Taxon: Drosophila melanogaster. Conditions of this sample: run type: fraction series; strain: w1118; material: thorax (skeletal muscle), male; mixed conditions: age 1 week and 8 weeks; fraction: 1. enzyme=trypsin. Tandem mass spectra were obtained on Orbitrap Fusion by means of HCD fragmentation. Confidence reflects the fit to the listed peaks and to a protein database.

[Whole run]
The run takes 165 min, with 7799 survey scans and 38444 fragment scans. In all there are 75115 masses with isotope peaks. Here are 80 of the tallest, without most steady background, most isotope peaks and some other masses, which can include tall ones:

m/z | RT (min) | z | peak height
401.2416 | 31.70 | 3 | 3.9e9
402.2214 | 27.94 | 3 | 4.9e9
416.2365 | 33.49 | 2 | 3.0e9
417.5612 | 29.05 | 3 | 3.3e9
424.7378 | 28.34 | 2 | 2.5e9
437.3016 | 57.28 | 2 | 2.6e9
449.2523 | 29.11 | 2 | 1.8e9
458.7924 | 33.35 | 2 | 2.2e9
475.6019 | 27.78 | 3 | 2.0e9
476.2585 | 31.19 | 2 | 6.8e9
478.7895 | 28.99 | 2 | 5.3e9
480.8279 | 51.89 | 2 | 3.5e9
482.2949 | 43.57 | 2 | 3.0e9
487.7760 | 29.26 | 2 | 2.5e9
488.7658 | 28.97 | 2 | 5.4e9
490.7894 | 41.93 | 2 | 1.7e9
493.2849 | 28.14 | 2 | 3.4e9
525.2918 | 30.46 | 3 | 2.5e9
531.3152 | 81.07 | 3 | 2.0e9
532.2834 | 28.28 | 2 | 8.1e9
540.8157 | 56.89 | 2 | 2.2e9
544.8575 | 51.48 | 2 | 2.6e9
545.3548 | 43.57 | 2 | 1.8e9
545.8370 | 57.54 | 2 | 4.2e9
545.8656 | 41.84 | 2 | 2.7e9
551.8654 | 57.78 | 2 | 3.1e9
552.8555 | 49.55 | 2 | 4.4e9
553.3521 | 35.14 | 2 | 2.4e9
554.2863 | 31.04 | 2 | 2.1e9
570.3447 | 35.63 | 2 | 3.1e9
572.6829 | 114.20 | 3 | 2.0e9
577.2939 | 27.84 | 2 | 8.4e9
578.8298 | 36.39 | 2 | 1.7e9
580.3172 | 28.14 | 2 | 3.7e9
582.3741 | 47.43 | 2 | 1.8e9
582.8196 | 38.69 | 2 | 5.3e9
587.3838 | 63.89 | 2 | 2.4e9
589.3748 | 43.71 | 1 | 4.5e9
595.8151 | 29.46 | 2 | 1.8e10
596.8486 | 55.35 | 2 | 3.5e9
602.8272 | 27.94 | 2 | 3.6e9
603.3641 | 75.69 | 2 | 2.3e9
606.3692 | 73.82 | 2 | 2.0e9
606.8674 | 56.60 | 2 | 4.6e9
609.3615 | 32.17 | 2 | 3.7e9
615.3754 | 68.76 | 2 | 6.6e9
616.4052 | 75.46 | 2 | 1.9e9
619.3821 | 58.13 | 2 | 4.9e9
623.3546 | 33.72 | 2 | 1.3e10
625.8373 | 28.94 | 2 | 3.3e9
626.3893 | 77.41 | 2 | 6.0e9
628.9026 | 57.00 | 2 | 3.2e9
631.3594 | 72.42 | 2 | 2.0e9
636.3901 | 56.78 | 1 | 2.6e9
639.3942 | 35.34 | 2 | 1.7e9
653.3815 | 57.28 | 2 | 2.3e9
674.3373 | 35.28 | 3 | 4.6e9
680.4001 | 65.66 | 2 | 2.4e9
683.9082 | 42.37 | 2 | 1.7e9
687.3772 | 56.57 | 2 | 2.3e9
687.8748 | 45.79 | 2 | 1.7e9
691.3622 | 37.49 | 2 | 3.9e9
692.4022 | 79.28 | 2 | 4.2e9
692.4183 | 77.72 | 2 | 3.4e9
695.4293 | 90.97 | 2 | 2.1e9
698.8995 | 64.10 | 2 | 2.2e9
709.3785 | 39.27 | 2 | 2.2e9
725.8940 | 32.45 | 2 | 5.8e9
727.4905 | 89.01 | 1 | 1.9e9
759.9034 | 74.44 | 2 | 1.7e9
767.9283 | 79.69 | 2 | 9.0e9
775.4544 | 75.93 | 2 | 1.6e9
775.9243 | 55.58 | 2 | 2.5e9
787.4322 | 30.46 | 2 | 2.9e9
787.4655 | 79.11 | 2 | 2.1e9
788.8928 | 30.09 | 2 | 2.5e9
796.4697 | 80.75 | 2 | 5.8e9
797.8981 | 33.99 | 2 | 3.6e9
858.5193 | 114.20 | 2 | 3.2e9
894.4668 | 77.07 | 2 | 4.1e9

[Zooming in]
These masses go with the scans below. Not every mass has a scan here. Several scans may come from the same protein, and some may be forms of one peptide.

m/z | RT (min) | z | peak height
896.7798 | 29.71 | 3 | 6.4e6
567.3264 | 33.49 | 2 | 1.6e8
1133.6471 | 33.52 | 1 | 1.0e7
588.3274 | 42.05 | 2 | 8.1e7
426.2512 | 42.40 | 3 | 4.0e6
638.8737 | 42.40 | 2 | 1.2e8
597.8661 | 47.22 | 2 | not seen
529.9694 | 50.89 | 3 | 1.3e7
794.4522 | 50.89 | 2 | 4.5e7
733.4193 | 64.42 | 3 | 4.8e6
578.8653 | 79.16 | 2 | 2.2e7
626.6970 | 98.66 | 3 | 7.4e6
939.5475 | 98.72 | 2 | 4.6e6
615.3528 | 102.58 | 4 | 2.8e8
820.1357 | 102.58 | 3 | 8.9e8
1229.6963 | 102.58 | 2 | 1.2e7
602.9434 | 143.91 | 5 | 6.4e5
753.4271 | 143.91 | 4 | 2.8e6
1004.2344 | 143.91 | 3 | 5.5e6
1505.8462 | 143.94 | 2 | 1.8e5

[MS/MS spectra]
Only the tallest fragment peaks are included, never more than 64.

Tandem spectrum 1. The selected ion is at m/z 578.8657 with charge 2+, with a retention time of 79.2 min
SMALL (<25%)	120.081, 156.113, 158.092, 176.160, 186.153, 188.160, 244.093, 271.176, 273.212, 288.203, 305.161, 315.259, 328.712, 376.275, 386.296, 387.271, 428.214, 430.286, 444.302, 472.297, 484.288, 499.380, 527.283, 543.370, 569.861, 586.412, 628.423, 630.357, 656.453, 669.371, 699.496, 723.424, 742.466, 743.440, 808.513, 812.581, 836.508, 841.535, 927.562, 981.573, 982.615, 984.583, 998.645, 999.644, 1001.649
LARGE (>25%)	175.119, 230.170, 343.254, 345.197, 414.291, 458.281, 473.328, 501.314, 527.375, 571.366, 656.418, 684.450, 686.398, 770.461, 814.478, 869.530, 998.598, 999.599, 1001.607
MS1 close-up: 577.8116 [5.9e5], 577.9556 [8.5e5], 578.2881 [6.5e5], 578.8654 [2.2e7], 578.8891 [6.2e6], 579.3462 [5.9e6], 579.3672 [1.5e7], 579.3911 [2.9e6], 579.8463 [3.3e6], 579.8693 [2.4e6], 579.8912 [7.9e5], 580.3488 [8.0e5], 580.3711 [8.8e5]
Peak labels: [(158.092, "y1-NH3"), (175.119, "y1"), (230.170, "whole tag"), (244.093, "int. EN"), (271.176, "y2-NH3"), (288.203, "y2"), (315.259, "a1"), (343.254, "b1"), (386.296, "a2"), (387.271, "y3"), (414.291, "b2"), (428.214, "int. ALEN"), (484.288, "y4-NH3"), (499.380, "a3"), (501.314, "y4"), (527.375, "b3"), (569.861, "p-H2O 2+"), (628.423, "a4"), (630.357, "y5"), (656.418, "b4"), (742.466, "a5"), (743.440, "y6"), (770.461, "b5"), (814.478, "y7"), (841.535, "a6"), (869.530, "b6"), (982.615, "b7")]
Hits:
1. [TMT6plex]-LALENVIR, probability 99%

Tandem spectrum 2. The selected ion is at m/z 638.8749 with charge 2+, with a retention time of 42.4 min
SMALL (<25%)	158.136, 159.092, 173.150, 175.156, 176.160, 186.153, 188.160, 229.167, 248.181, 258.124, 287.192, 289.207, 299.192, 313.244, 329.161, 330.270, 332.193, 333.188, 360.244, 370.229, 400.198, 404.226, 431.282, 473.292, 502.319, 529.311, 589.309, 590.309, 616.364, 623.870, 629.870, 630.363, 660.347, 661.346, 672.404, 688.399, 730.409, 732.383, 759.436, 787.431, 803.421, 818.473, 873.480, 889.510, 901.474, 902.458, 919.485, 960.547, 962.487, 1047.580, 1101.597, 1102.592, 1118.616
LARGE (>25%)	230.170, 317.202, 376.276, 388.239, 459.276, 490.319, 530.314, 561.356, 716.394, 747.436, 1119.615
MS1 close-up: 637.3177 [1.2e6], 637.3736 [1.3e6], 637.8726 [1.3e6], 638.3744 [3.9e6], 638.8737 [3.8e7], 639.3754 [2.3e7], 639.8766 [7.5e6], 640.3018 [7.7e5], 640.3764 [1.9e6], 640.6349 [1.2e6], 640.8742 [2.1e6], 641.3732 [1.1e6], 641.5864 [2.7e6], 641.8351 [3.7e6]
Peak labels: [(159.092, "imm(W)"), (230.170, "whole tag"), (258.124, "int. AW"), (289.207, "a1"), (317.202, "b1"), (329.161, "int. AAW"), (360.244, "a2"), (370.229, "b2-H2O"), (376.276, "y1"), (388.239, "b2"), (400.198, "int. AAAW"), (431.282, "a3"), (459.276, "b3"), (473.292, "y2-NH3"), (490.319, "y2"), (502.319, "a4"), (530.314, "b4"), (561.356, "y3"), (629.870, "p-H2O 2+"), (630.363, "p-NH3 2+"), (688.399, "a5"), (716.394, "b5"), (730.409, "y4-NH3"), (747.436, "y4"), (759.436, "a6"), (787.431, "b6"), (818.473, "y5"), (873.480, "a7"), (889.510, "y6"), (901.474, "b7"), (960.547, "y7")]
Hits:
1. [TMT6plex]-SAAAWANK[TMT6plex], probability 99%

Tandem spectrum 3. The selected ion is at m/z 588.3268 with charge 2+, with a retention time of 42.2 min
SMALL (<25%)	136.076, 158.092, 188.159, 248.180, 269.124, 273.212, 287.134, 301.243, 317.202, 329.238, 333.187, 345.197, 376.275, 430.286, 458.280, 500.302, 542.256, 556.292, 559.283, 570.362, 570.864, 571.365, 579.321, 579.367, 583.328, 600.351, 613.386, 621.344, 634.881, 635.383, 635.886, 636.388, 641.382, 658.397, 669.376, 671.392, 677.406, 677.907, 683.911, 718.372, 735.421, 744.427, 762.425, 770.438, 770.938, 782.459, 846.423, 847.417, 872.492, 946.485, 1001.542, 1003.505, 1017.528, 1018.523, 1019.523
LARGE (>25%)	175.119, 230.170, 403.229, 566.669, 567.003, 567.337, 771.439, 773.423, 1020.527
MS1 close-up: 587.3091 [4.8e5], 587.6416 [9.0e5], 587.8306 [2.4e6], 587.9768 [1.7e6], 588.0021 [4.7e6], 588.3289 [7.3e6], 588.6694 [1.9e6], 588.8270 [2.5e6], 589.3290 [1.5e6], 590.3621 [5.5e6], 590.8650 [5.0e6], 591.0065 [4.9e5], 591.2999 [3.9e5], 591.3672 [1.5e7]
Peak labels: [(158.092, "y1-NH3"), (175.119, "y1"), (230.170, "whole tag"), (287.134, "y2-NH3"), (301.243, "a1"), (329.238, "b1"), (403.229, "y3"), (430.286, "a2"), (458.280, "b2"), (571.365, "b3"), (579.321, "p-H2O 2+"), (658.397, "b4"), (718.372, "y6"), (773.423, "b5"), (847.417, "y7"), (872.492, "b6"), (1001.542, "b7")]
Hits:
1. [TMT6plex]-VEISDVER, probability 99%

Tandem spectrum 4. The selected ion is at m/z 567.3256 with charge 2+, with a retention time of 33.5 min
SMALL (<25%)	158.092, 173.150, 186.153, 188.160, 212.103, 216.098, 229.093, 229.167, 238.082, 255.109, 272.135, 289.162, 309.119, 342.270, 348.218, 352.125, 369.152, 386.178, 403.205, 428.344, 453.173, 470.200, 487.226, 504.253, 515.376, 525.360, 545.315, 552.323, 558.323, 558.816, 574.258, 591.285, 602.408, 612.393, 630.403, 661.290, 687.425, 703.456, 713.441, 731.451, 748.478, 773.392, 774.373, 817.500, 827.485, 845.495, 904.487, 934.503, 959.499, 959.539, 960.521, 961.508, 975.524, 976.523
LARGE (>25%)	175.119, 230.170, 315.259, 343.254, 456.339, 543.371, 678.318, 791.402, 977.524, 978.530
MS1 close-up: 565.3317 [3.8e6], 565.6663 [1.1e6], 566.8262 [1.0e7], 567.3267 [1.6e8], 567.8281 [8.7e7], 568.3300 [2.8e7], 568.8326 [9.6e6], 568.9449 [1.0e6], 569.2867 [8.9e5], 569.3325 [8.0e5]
Peak labels: [(158.092, "y1-NH3"), (175.119, "y1"), (216.098, "int. TN"), (229.093, "int. NN"), (230.170, "whole tag"), (272.135, "y2-NH3"), (289.162, "y2"), (315.259, "a1"), (343.254, "b1"), (386.178, "y3-NH3"), (403.205, "y3"), (428.344, "a2"), (456.339, "b2"), (487.226, "y4-NH3"), (504.253, "y4"), (515.376, "a3"), (525.360, "b3-H2O"), (543.371, "b3"), (558.323, "p-H2O 2+"), (558.816, "p-NH3 2+"), (574.258, "y5-NH3"), (591.285, "y5"), (602.408, "a4"), (612.393, "b4-H2O"), (630.403, "b4"), (661.290, "y6-NH3"), (678.318, "y6"), (703.456, "a5"), (713.441, "b5-H2O"), (731.451, "b5"), (773.392, "y7-H2O"), (774.373, "y7-NH3"), (791.402, "y7"), (817.500, "a6"), (827.485, "b6-H2O"), (845.495, "b6"), (959.539, "b7")]
Hits:
1. [TMT6plex]-ILSSTNNR, probability 99%

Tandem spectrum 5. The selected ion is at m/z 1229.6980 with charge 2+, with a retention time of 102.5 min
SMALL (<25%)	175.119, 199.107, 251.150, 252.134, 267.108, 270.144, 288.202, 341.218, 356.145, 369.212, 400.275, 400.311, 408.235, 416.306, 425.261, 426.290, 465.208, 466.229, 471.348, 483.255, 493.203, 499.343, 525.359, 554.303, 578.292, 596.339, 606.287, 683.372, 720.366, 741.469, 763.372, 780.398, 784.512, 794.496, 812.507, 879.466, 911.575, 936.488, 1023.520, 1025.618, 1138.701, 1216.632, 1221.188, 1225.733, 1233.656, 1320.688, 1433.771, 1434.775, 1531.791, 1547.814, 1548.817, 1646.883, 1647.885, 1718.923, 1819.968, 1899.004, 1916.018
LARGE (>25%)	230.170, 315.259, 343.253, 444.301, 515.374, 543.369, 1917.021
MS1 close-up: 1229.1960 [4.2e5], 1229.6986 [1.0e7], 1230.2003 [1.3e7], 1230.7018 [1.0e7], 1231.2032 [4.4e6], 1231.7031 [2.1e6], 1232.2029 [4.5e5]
Peak labels: [(175.119, "y1"), (199.107, "int. PT"), (230.170, "whole tag"), (251.150, "int. HI"), (252.134, "int. PTA-H2O"), (267.108, "int. EH"), (270.144, "int. PTA"), (288.202, "y2"), (315.259, "a1"), (343.253, "b1"), (356.145, "int. PEE"), (369.212, "int. VPTA"), (408.235, "y3-NH3"), (416.306, "a2"), (425.261, "y3"), (426.290, "b2-H2O"), (444.301, "b2"), (483.255, "int. PTAVN"), (493.203, "int. PEEH"), (515.374, "a3"), (525.359, "b3-H2O"), (543.369, "b3"), (554.303, "y4"), (596.339, "int. PTAVNL"), (606.287, "int. PEEHI"), (741.469, "b5"), (763.372, "y6-NH3"), (780.398, "y6"), (784.512, "a6"), (794.496, "b6-H2O"), (812.507, "b6"), (879.466, "y7"), (911.575, "b7"), (936.488, "y8"), (1023.520, "y9"), (1025.618, "b8"), (1138.701, "b9"), (1216.632, "y11-NH3"), (1221.188, "p-NH3 2+"), (1225.733, "b10"), (1233.656, "y11"), (1320.688, "y12"), (1433.771, "y13"), (1434.775, "y13 isotope"), (1547.814, "y14"), (1548.817, "y14 isotope"), (1646.883, "y15"), (1647.885, "y15 isotope"), (1899.004, "y18-NH3"), (1916.018, "y18"), (1917.021, "y18 isotope")]
Hits:
1. [TMT6plex]-ITVPTAVNLSPISGVPEEHIR, probability 99%

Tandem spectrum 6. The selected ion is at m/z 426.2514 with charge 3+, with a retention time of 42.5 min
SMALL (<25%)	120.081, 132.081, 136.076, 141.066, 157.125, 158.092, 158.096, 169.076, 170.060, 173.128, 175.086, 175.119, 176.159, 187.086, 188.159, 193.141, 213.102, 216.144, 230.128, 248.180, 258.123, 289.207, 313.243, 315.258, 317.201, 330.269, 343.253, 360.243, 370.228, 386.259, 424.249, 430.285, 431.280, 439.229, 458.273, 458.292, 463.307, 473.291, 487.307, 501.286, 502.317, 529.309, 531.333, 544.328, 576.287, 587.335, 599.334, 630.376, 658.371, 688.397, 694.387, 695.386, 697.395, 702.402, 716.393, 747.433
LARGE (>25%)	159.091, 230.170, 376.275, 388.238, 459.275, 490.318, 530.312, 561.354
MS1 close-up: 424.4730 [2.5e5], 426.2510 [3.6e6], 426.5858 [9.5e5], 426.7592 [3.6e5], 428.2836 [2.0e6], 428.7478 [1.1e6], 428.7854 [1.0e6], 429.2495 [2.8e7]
Same neutral mass as scan 2, at another charge and at about the same time. The peaks in common include that scan's b2, b3, b4, b5, y1, y2, y3 and y4.
Peak labels: [(159.091, "imm(W)"), (230.128, "int. AW-CO"), (230.170, "whole tag"), (258.123, "int. AW"), (289.207, "a1"), (317.201, "b1"), (360.243, "a2"), (370.228, "b2-H2O"), (376.275, "y1"), (388.238, "b2"), (431.280, "a3"), (459.275, "b3"), (473.291, "y2-NH3"), (490.318, "y2"), (502.317, "a4"), (530.312, "b4"), (544.328, "y3-NH3"), (561.354, "y3"), (688.397, "a5"), (716.393, "b5"), (747.433, "y4")]
Hits:
1. [TMT6plex]-SAAAWANK[TMT6plex], probability 99%

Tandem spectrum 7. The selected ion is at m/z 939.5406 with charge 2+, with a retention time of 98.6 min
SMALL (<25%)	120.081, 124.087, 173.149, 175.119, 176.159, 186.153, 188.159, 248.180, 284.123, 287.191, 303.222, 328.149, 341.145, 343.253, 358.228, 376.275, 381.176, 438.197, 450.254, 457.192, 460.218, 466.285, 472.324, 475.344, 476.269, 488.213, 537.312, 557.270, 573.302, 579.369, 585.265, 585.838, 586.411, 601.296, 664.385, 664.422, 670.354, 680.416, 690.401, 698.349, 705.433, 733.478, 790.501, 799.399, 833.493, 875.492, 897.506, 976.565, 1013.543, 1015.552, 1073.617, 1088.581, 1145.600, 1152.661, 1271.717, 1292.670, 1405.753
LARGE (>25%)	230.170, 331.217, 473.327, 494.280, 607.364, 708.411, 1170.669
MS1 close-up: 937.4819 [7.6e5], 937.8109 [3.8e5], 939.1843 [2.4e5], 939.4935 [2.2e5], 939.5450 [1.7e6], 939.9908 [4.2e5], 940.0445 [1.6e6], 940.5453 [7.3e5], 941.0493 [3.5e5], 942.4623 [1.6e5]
Peak labels: [(120.081, "imm(F)"), (230.170, "whole tag"), (284.123, "int. PGE"), (303.222, "a1"), (331.217, "b1"), (341.145, "int. PGEG"), (376.275, "y1"), (381.176, "int. PPGE"), (438.197, "int. PPGEG"), (466.285, "a2"), (473.327, "y2"), (476.269, "b2-H2O"), (488.213, "int. PGEGF"), (494.280, "b2"), (537.312, "y8 2+"), (579.369, "a3"), (585.265, "int. PPGEGF"), (585.838, "y9 2+"), (586.411, "y3"), (601.296, "int. PGEGFL"), (607.364, "b3"), (680.416, "a4"), (690.401, "b4-H2O"), (708.411, "b4"), (733.478, "y4"), (790.501, "y5"), (976.565, "y7"), (1073.617, "y8"), (1088.581, "b8"), (1145.600, "b9"), (1152.661, "y9-H2O"), (1170.669, "y9"), (1271.717, "y10"), (1292.670, "b10"), (1405.753, "b11")]
Hits:
1. [TMT6plex]-TYITPPGEGFLPK[TMT6plex], probability 99%

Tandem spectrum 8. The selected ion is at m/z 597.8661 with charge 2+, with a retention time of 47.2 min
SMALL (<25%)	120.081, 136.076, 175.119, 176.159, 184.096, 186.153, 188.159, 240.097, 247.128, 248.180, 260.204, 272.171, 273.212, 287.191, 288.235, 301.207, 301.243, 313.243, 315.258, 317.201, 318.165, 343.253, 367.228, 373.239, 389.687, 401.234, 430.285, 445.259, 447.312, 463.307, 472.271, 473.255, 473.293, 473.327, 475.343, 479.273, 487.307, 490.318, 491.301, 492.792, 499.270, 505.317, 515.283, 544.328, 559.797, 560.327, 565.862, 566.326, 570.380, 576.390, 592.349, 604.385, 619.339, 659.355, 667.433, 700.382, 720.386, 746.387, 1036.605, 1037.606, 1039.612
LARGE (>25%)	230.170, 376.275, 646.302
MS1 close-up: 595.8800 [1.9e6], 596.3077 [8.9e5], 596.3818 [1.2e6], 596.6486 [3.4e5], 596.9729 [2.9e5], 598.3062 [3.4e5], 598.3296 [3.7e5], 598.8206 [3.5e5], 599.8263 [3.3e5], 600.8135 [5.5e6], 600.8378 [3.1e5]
Peak labels: [(120.081, "imm(F)"), (230.170, "whole tag"), (287.191, "b1"), (373.239, "a2"), (376.275, "y1"), (401.234, "b2"), (472.271, "b3"), (475.343, "y2"), (576.390, "y3"), (619.339, "b4"), (720.386, "b5")]
Hits:
1. [TMT6plex]-GNAFTVK[TMT6plex], probability 99%

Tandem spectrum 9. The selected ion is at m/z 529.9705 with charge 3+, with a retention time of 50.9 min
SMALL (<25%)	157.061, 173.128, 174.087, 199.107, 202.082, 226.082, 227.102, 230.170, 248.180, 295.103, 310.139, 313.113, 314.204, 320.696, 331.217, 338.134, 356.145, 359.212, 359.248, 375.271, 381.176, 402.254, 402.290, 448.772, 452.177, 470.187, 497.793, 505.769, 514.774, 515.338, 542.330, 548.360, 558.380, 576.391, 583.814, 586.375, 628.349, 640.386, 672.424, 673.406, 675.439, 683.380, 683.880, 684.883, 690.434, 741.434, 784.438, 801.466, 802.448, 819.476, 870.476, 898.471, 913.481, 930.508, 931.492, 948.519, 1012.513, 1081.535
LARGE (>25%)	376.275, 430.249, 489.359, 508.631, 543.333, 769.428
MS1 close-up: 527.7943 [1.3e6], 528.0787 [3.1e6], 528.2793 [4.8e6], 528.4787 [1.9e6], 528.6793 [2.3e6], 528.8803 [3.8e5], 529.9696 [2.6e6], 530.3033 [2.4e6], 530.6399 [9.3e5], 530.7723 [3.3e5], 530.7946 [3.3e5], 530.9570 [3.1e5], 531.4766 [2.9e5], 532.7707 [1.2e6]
Peak labels: [(174.087, "int. NS-CO"), (199.107, "int. PE-CO"), (202.082, "int. NS"), (227.102, "int. PE"), (230.170, "whole tag"), (331.217, "a1"), (338.134, "int. PEE-H2O"), (356.145, "int. PEE"), (359.212, "b1"), (359.248, "y1-NH3"), (376.275, "y1"), (402.254, "a2"), (430.249, "b2"), (470.187, "int. PEEN"), (489.359, "y2"), (514.774, "y7-NH3 2+"), (515.338, "a3"), (543.333, "b3"), (558.380, "y3-H2O"), (576.391, "y3"), (640.386, "b4"), (672.424, "y4-H2O"), (673.406, "y4-NH3"), (690.434, "y4"), (741.434, "a5"), (769.428, "b5"), (801.466, "y5-H2O"), (802.448, "y5-NH3"), (819.476, "y5"), (870.476, "a6"), (898.471, "b6"), (930.508, "y6-H2O"), (931.492, "y6-NH3"), (948.519, "y6"), (1012.513, "b7"), (1081.535, "b8-H2O")]
Hits:
1. [TMT6plex]-EALPEENSLK[TMT6plex], probability 99%

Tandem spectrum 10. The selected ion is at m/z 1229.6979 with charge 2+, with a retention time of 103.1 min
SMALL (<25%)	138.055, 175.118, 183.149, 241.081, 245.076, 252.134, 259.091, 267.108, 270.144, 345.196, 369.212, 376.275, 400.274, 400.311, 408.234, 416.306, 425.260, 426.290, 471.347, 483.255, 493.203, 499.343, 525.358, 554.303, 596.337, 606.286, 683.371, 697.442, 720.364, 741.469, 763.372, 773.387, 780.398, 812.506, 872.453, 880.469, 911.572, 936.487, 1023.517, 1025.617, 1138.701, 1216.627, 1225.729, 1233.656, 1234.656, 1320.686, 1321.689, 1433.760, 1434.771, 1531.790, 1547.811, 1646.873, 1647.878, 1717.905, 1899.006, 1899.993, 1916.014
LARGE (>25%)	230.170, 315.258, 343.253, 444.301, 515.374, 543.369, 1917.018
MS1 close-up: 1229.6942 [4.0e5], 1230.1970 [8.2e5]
The same precursor as scan 5. Shared peaks include that scan's y8, y9, y11, y12, y13, y14, y15 and y18.
Peak labels: [(175.118, "y1"), (230.170, "whole tag"), (241.081, "int. EE-H2O"), (252.134, "int. PTA-H2O"), (259.091, "int. EE"), (267.108, "int. EH"), (270.144, "int. PTA"), (315.258, "a1"), (343.253, "b1"), (369.212, "int. VPTA"), (408.234, "y3-NH3"), (416.306, "a2"), (425.260, "y3"), (426.290, "b2-H2O"), (444.301, "b2"), (483.255, "int. PTAVN"), (493.203, "int. PEEH"), (515.374, "a3"), (525.358, "b3-H2O"), (543.369, "b3"), (554.303, "y4"), (596.337, "int. PTAVNL"), (606.286, "int. PEEHI"), (741.469, "b5"), (763.372, "y6-NH3"), (780.398, "y6"), (812.506, "b6"), (911.572, "b7"), (936.487, "y8"), (1023.517, "y9"), (1025.617, "b8"), (1138.701, "b9"), (1216.627, "y11-NH3"), (1225.729, "b10"), (1233.656, "y11"), (1234.656, "y11 isotope"), (1320.686, "y12"), (1321.689, "y12 isotope"), (1433.760, "y13"), (1434.771, "y13 isotope"), (1547.811, "y14"), (1646.873, "y15"), (1647.878, "y15 isotope"), (1717.905, "y16"), (1899.006, "y18-NH3"), (1916.014, "y18"), (1917.018, "y18 isotope")]
Hits:
1. [TMT6plex]-ITVPTAVNLSPISGVPEEHIR, probability 99%

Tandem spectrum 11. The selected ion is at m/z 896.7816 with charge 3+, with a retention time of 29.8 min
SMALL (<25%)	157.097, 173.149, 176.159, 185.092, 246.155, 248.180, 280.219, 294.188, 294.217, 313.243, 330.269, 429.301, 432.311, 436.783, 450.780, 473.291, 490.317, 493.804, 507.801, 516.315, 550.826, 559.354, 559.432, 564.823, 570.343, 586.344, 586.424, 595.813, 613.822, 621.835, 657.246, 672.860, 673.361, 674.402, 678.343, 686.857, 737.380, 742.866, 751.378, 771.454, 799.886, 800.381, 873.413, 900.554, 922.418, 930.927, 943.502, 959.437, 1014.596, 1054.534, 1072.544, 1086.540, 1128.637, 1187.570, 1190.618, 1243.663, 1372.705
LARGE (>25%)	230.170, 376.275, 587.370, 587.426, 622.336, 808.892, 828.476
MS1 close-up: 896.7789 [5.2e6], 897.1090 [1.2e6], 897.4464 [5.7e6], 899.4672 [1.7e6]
Peak labels: [(157.097, "int. PS-CO"), (185.092, "int. PS"), (230.170, "whole tag"), (294.188, "y3 2+"), (294.217, "b1 2+"), (376.275, "y1"), (450.780, "b4 2+"), (473.291, "y2-NH3"), (490.317, "y2"), (507.801, "b5 2+"), (559.432, "a1"), (564.823, "b6 2+"), (570.343, "y3-NH3"), (587.370, "y3"), (587.426, "b1"), (613.822, "b7-NH3 2+"), (622.336, "b7 2+"), (657.246, "int. PSENND"), (674.402, "y4"), (678.343, "b8-NH3 2+"), (686.857, "b8 2+"), (742.866, "b9-NH3 2+"), (751.378, "b9 2+"), (771.454, "y5"), (799.886, "b10-H2O 2+"), (800.381, "b10-NH3 2+"), (808.892, "b10 2+"), (828.476, "y6"), (873.413, "b11 2+"), (900.554, "b4"), (922.418, "b12-NH3 2+"), (930.927, "b12 2+"), (943.502, "y7"), (959.437, "b13 2+"), (1014.596, "b5"), (1054.534, "y8-H2O"), (1072.544, "y8"), (1128.637, "b6"), (1187.570, "y9"), (1243.663, "b7"), (1372.705, "b8")]
Hits:
1. [TMT6plex]-K[TMT6plex]PSENNDEEDEDGPSPNK[TMT6plex], probability 99%

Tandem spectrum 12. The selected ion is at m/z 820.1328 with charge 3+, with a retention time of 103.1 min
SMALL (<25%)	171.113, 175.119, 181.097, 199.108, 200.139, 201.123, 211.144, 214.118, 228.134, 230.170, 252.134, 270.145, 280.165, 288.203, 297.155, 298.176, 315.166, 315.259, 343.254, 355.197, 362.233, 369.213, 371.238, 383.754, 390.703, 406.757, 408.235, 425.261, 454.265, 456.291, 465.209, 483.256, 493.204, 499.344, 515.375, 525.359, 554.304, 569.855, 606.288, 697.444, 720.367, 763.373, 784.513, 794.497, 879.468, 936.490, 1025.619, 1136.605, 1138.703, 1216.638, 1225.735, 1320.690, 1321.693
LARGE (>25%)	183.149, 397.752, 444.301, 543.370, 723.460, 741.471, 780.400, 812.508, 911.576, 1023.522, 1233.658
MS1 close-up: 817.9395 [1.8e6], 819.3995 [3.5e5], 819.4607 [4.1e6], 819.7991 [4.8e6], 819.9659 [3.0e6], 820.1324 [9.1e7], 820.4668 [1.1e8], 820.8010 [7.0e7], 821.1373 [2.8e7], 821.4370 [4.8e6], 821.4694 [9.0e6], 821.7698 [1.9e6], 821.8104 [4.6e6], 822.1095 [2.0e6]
Same neutral mass as scan 10, at another charge and at about the same time. Recurring here: scan 10's y1, y3, y4, y6, y8, y9, y11 and y12.
Peak labels: [(171.113, "int. AV"), (175.119, "y1"), (181.097, "int. PT-H2O"), (183.149, "int. PI-CO"), (199.108, "int. PT"), (200.139, "int. NL-CO"), (201.123, "int. TV"), (211.144, "int. PI"), (214.118, "int. VN"), (228.134, "int. NL"), (230.170, "whole tag"), (252.134, "int. PTA-H2O"), (270.145, "int. PTA"), (280.165, "int. TVP-H2O"), (288.203, "y2"), (297.155, "int. NLS-H2O"), (298.176, "int. TVP"), (315.166, "int. NLS"), (315.259, "a1"), (343.254, "b1"), (355.197, "int. PISG"), (369.213, "int. VPTA"), (390.703, "y6 2+"), (408.235, "y3-NH3"), (425.261, "y3"), (444.301, "b2"), (454.265, "int. PISGV"), (483.256, "int. PTAVN"), (493.204, "int. PEEH"), (515.375, "a3"), (525.359, "b3-H2O"), (543.370, "b3"), (554.304, "y4"), (606.288, "int. PEEHI"), (723.460, "b5-H2O"), (741.471, "b5"), (763.373, "y6-NH3"), (780.400, "y6"), (784.513, "a6"), (794.497, "b6-H2O"), (812.508, "b6"), (879.468, "y7"), (911.576, "b7"), (936.490, "y8"), (1023.522, "y9"), (1025.619, "b8"), (1136.605, "y10"), (1138.703, "b9"), (1216.638, "y11-NH3"), (1225.735, "b10"), (1233.658, "y11"), (1320.690, "y12"), (1321.693, "y12 isotope")]
Hits:
1. [TMT6plex]-ITVPTAVNLSPISGVPEEHIR, probability 99%

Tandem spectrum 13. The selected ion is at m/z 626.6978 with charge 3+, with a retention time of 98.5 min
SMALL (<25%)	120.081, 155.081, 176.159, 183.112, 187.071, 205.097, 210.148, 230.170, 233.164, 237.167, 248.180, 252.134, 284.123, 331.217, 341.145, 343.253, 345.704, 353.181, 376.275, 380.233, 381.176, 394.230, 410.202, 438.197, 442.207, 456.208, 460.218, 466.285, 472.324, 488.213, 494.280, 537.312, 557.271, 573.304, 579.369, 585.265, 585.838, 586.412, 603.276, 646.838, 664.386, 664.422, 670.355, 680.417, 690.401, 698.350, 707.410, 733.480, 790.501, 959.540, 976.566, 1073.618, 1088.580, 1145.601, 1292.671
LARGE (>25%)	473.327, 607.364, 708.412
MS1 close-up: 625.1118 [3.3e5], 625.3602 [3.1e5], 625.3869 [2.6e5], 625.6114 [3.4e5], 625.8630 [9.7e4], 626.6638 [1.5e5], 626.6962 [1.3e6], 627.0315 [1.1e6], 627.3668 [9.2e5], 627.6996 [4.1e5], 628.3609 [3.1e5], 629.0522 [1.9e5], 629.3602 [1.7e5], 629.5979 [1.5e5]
Same neutral mass as scan 7, at another charge and at about the same time. The peaks in common include scan 7's y2, y3, y4, y5, y7, y8, y8 2+ and y9 2+.
Peak labels: [(120.081, "imm(F)"), (155.081, "int. PG"), (187.071, "int. GE"), (205.097, "int. GF"), (230.170, "whole tag"), (237.167, "y2 2+"), (252.134, "int. PPG"), (284.123, "int. PGE"), (331.217, "b1"), (341.145, "int. PGEG"), (353.181, "int. TPPG"), (376.275, "y1"), (381.176, "int. PPGE"), (438.197, "int. PPGEG"), (466.285, "a2"), (473.327, "y2"), (488.213, "int. PGEGF"), (494.280, "b2"), (537.312, "y8 2+"), (579.369, "a3"), (585.265, "int. PPGEGF"), (585.838, "y9 2+"), (586.412, "y3"), (607.364, "b3"), (680.417, "a4"), (690.401, "b4-H2O"), (708.412, "b4"), (733.480, "y4"), (790.501, "y5"), (959.540, "b7"), (976.566, "y7"), (1073.618, "y8"), (1088.580, "b8"), (1145.601, "b9"), (1292.671, "b10")]
Hits:
1. [TMT6plex]-TYITPPGEGFLPK[TMT6plex], probability 99%

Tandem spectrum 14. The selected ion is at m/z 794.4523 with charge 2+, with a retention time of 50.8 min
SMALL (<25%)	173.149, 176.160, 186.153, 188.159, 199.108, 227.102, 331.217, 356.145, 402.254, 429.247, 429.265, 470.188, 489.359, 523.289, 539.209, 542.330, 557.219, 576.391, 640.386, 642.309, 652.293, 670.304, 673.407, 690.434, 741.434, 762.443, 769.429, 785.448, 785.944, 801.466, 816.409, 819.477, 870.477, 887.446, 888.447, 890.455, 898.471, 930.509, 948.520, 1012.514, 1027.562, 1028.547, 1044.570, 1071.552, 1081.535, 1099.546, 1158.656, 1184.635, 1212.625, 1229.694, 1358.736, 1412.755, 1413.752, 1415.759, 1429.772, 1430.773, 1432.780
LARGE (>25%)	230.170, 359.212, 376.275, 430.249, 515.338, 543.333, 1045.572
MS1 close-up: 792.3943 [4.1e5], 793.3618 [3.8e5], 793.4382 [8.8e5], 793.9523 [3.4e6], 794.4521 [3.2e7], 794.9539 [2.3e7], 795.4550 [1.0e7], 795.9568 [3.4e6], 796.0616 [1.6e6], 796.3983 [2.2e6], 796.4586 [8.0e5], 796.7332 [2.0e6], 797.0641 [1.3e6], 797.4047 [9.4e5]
The same neutral mass as scan 9, in a different charge state and at about the same time. Shared peaks include that scan's b6, b7, y1, y2, y3, y4, y5 and y6.
Peak labels: [(199.108, "int. PE-CO"), (227.102, "int. PE"), (230.170, "whole tag"), (331.217, "a1"), (356.145, "int. PEE"), (359.212, "b1"), (376.275, "y1"), (402.254, "a2"), (430.249, "b2"), (470.188, "int. PEEN"), (489.359, "y2"), (515.338, "a3"), (523.289, "y7 2+"), (543.333, "b3"), (557.219, "int. PEENS"), (576.391, "y3"), (640.386, "b4"), (670.304, "int. PEENSL"), (673.407, "y4-NH3"), (690.434, "y4"), (741.434, "a5"), (769.429, "b5"), (785.448, "p-H2O 2+"), (785.944, "p-NH3 2+"), (801.466, "y5-H2O"), (819.477, "y5"), (870.477, "a6"), (898.471, "b6"), (930.509, "y6-H2O"), (948.520, "y6"), (1012.514, "b7"), (1027.562, "y7-H2O"), (1028.547, "y7-NH3"), (1045.572, "y7"), (1071.552, "a8"), (1081.535, "b8-H2O"), (1099.546, "b8"), (1158.656, "y8"), (1184.635, "a9"), (1212.625, "b9"), (1229.694, "y9")]
Hits:
1. [TMT6plex]-EALPEENSLK[TMT6plex], probability 99%

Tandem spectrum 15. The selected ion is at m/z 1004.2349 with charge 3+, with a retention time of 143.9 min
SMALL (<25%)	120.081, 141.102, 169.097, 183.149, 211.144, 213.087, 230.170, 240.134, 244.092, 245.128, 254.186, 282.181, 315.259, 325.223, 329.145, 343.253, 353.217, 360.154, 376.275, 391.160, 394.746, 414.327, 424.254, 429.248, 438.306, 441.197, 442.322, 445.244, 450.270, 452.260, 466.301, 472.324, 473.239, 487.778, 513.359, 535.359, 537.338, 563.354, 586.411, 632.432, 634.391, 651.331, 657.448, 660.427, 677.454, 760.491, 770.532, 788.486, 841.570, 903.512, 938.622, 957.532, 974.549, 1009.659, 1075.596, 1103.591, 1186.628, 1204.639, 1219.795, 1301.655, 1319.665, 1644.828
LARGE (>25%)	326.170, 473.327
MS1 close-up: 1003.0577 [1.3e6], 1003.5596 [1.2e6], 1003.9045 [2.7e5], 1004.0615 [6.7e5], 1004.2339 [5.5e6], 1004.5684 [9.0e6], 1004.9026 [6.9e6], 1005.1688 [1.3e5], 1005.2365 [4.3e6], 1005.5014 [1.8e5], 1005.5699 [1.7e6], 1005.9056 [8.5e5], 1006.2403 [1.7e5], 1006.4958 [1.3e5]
Peak labels: [(120.081, "imm(F)"), (141.102, "int. AP-CO"), (169.097, "int. AP"), (183.149, "int. PI-CO"), (211.144, "int. PI"), (213.087, "int. DP"), (230.170, "whole tag"), (240.134, "int. APA"), (244.092, "int. QD"), (245.128, "int. FP"), (282.181, "int. PIA"), (315.259, "a1"), (326.170, "int. DPI"), (343.253, "b1"), (353.217, "int. IAPA"), (360.154, "int. DFP"), (376.275, "y1"), (391.160, "int. FQD"), (414.327, "a2"), (429.248, "int. FPIA"), (441.197, "int. DPID"), (442.322, "b2"), (450.270, "int. PIAPA"), (466.301, "int. PALAI"), (473.239, "int. PIDF"), (473.327, "y2"), (513.359, "b3"), (563.354, "int. PIAPAL"), (586.411, "y3"), (632.432, "a4"), (657.448, "y4"), (660.427, "b4"), (760.491, "a5"), (770.532, "y5"), (788.486, "b5"), (841.570, "y6"), (903.512, "b6"), (938.622, "y7"), (974.549, "b7"), (1009.659, "y8"), (1075.596, "a8"), (1103.591, "b8"), (1186.628, "b9-H2O"), (1204.639, "b9"), (1219.795, "y10"), (1301.655, "b10-H2O"), (1319.665, "b10"), (1644.828, "b13")]
Hits:
1. [TMT6plex]-IVAFQDAETDPIDFPIAPALAIPK[TMT6plex], probability 99%

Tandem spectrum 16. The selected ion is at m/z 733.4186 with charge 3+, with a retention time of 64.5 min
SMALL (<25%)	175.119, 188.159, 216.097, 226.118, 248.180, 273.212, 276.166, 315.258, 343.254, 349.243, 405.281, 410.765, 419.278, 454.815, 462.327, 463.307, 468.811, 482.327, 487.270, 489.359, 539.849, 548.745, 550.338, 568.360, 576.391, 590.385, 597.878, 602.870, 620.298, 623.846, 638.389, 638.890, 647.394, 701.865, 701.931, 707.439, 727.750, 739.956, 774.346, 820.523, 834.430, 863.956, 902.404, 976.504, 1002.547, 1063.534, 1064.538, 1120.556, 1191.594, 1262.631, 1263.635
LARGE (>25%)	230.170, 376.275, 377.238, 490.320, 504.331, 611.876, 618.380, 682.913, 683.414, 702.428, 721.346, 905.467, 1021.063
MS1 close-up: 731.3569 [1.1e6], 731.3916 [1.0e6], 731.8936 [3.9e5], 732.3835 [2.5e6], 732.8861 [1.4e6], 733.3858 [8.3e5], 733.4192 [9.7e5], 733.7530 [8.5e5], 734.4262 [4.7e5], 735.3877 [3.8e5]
Peak labels: [(175.119, "y1"), (216.097, "int. SQ"), (226.118, "int. PQ"), (230.170, "whole tag"), (276.166, "y2"), (315.258, "a1"), (343.254, "b1"), (410.765, "b5-NH3 2+"), (419.278, "b5 2+"), (468.811, "b6 2+"), (482.327, "b2-NH3"), (504.331, "b7 2+"), (539.849, "b8 2+"), (568.360, "b9 2+"), (602.870, "b10-H2O 2+"), (611.876, "b10 2+"), (620.298, "y5"), (638.389, "b11-H2O 2+"), (638.890, "b11-H2O 2+ isotope"), (647.394, "b11 2+"), (682.913, "b12 2+"), (683.414, "b12 2+ isotope"), (707.439, "b4-NH3"), (721.346, "y6"), (727.750, "p-NH3 3+"), (820.523, "b5-NH3"), (834.430, "y7"), (905.467, "y8"), (976.504, "y9"), (1063.534, "y10"), (1064.538, "y10 isotope"), (1120.556, "y11"), (1191.594, "y12"), (1262.631, "y13"), (1263.635, "y13 isotope")]
Hits:
1. [TMT6plex]-LRPQLVAAGSAALTSQETR, probability 99%

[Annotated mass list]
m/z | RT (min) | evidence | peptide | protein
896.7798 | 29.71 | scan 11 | [TMT6plex]-K[TMT6plex]PSENNDEEDEDGPSPNK[TMT6plex] | Uncharacterized protein, isoform C (E1JGL8)
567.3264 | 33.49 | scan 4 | [TMT6plex]-ILSSTNNR | tyrosinase (Q27598)
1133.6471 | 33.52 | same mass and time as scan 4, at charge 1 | [TMT6plex]-ILSSTNNR | tyrosinase (Q27598)
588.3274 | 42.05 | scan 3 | [TMT6plex]-VEISDVER | tyrosinase (Q27598)
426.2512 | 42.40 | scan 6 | [TMT6plex]-SAAAWANK[TMT6plex] | Acat1
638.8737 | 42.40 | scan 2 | [TMT6plex]-SAAAWANK[TMT6plex] | Acat1
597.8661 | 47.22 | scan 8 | [TMT6plex]-GNAFTVK[TMT6plex] | Uncharacterized protein, isoform C (E1JGL8)
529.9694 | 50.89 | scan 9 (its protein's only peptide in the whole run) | [TMT6plex]-EALPEENSLK[TMT6plex] | l(3)mbn (rests on one peptide)
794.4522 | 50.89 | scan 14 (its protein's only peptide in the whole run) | [TMT6plex]-EALPEENSLK[TMT6plex] | l(3)mbn (rests on one peptide)
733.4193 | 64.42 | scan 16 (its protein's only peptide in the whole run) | [TMT6plex]-LRPQLVAAGSAALTSQETR | ND-49 (rests on one peptide)
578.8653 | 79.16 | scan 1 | [TMT6plex]-LALENVIR | Nepl18
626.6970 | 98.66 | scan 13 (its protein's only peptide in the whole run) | [TMT6plex]-TYITPPGEGFLPK[TMT6plex] | Tcs3 (rests on one peptide)
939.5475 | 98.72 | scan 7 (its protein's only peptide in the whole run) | [TMT6plex]-TYITPPGEGFLPK[TMT6plex] | Tcs3 (rests on one peptide)
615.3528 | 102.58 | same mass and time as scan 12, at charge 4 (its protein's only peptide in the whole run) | [TMT6plex]-ITVPTAVNLSPISGVPEEHIR | ND-18 (rests on one peptide)
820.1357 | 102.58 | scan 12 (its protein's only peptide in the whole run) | [TMT6plex]-ITVPTAVNLSPISGVPEEHIR | ND-18 (rests on one peptide)
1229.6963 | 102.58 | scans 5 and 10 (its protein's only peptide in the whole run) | [TMT6plex]-ITVPTAVNLSPISGVPEEHIR | ND-18 (rests on one peptide)
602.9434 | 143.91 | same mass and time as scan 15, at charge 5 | [TMT6plex]-IVAFQDAETDPIDFPIAPALAIPK[TMT6plex] | Acat1
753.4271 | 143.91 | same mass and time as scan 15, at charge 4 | [TMT6plex]-IVAFQDAETDPIDFPIAPALAIPK[TMT6plex] | Acat1
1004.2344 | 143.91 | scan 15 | [TMT6plex]-IVAFQDAETDPIDFPIAPALAIPK[TMT6plex] | Acat1
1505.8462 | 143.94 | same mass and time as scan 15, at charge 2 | [TMT6plex]-IVAFQDAETDPIDFPIAPALAIPK[TMT6plex] | Acat1

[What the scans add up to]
- Scans 2, 6 and 15: 2 peptides of Acetyl-CoA acetyltransferase 1, isoform A (Acat1, Q9W3N9). These scans cover residues 205-212 and 295-318 of its 410 residues.
- Scans 3 and 4: 2 peptides of tyrosinase (Q27598). These scans cover residues 278-285 and 306-313 of its 690 residues.
- Scans 8 and 11: 2 peptides of Uncharacterized protein, isoform C (Dmel\CG30122, E1JGL8). These scans cover residues 622-639 and 835-841 of its 1272 residues.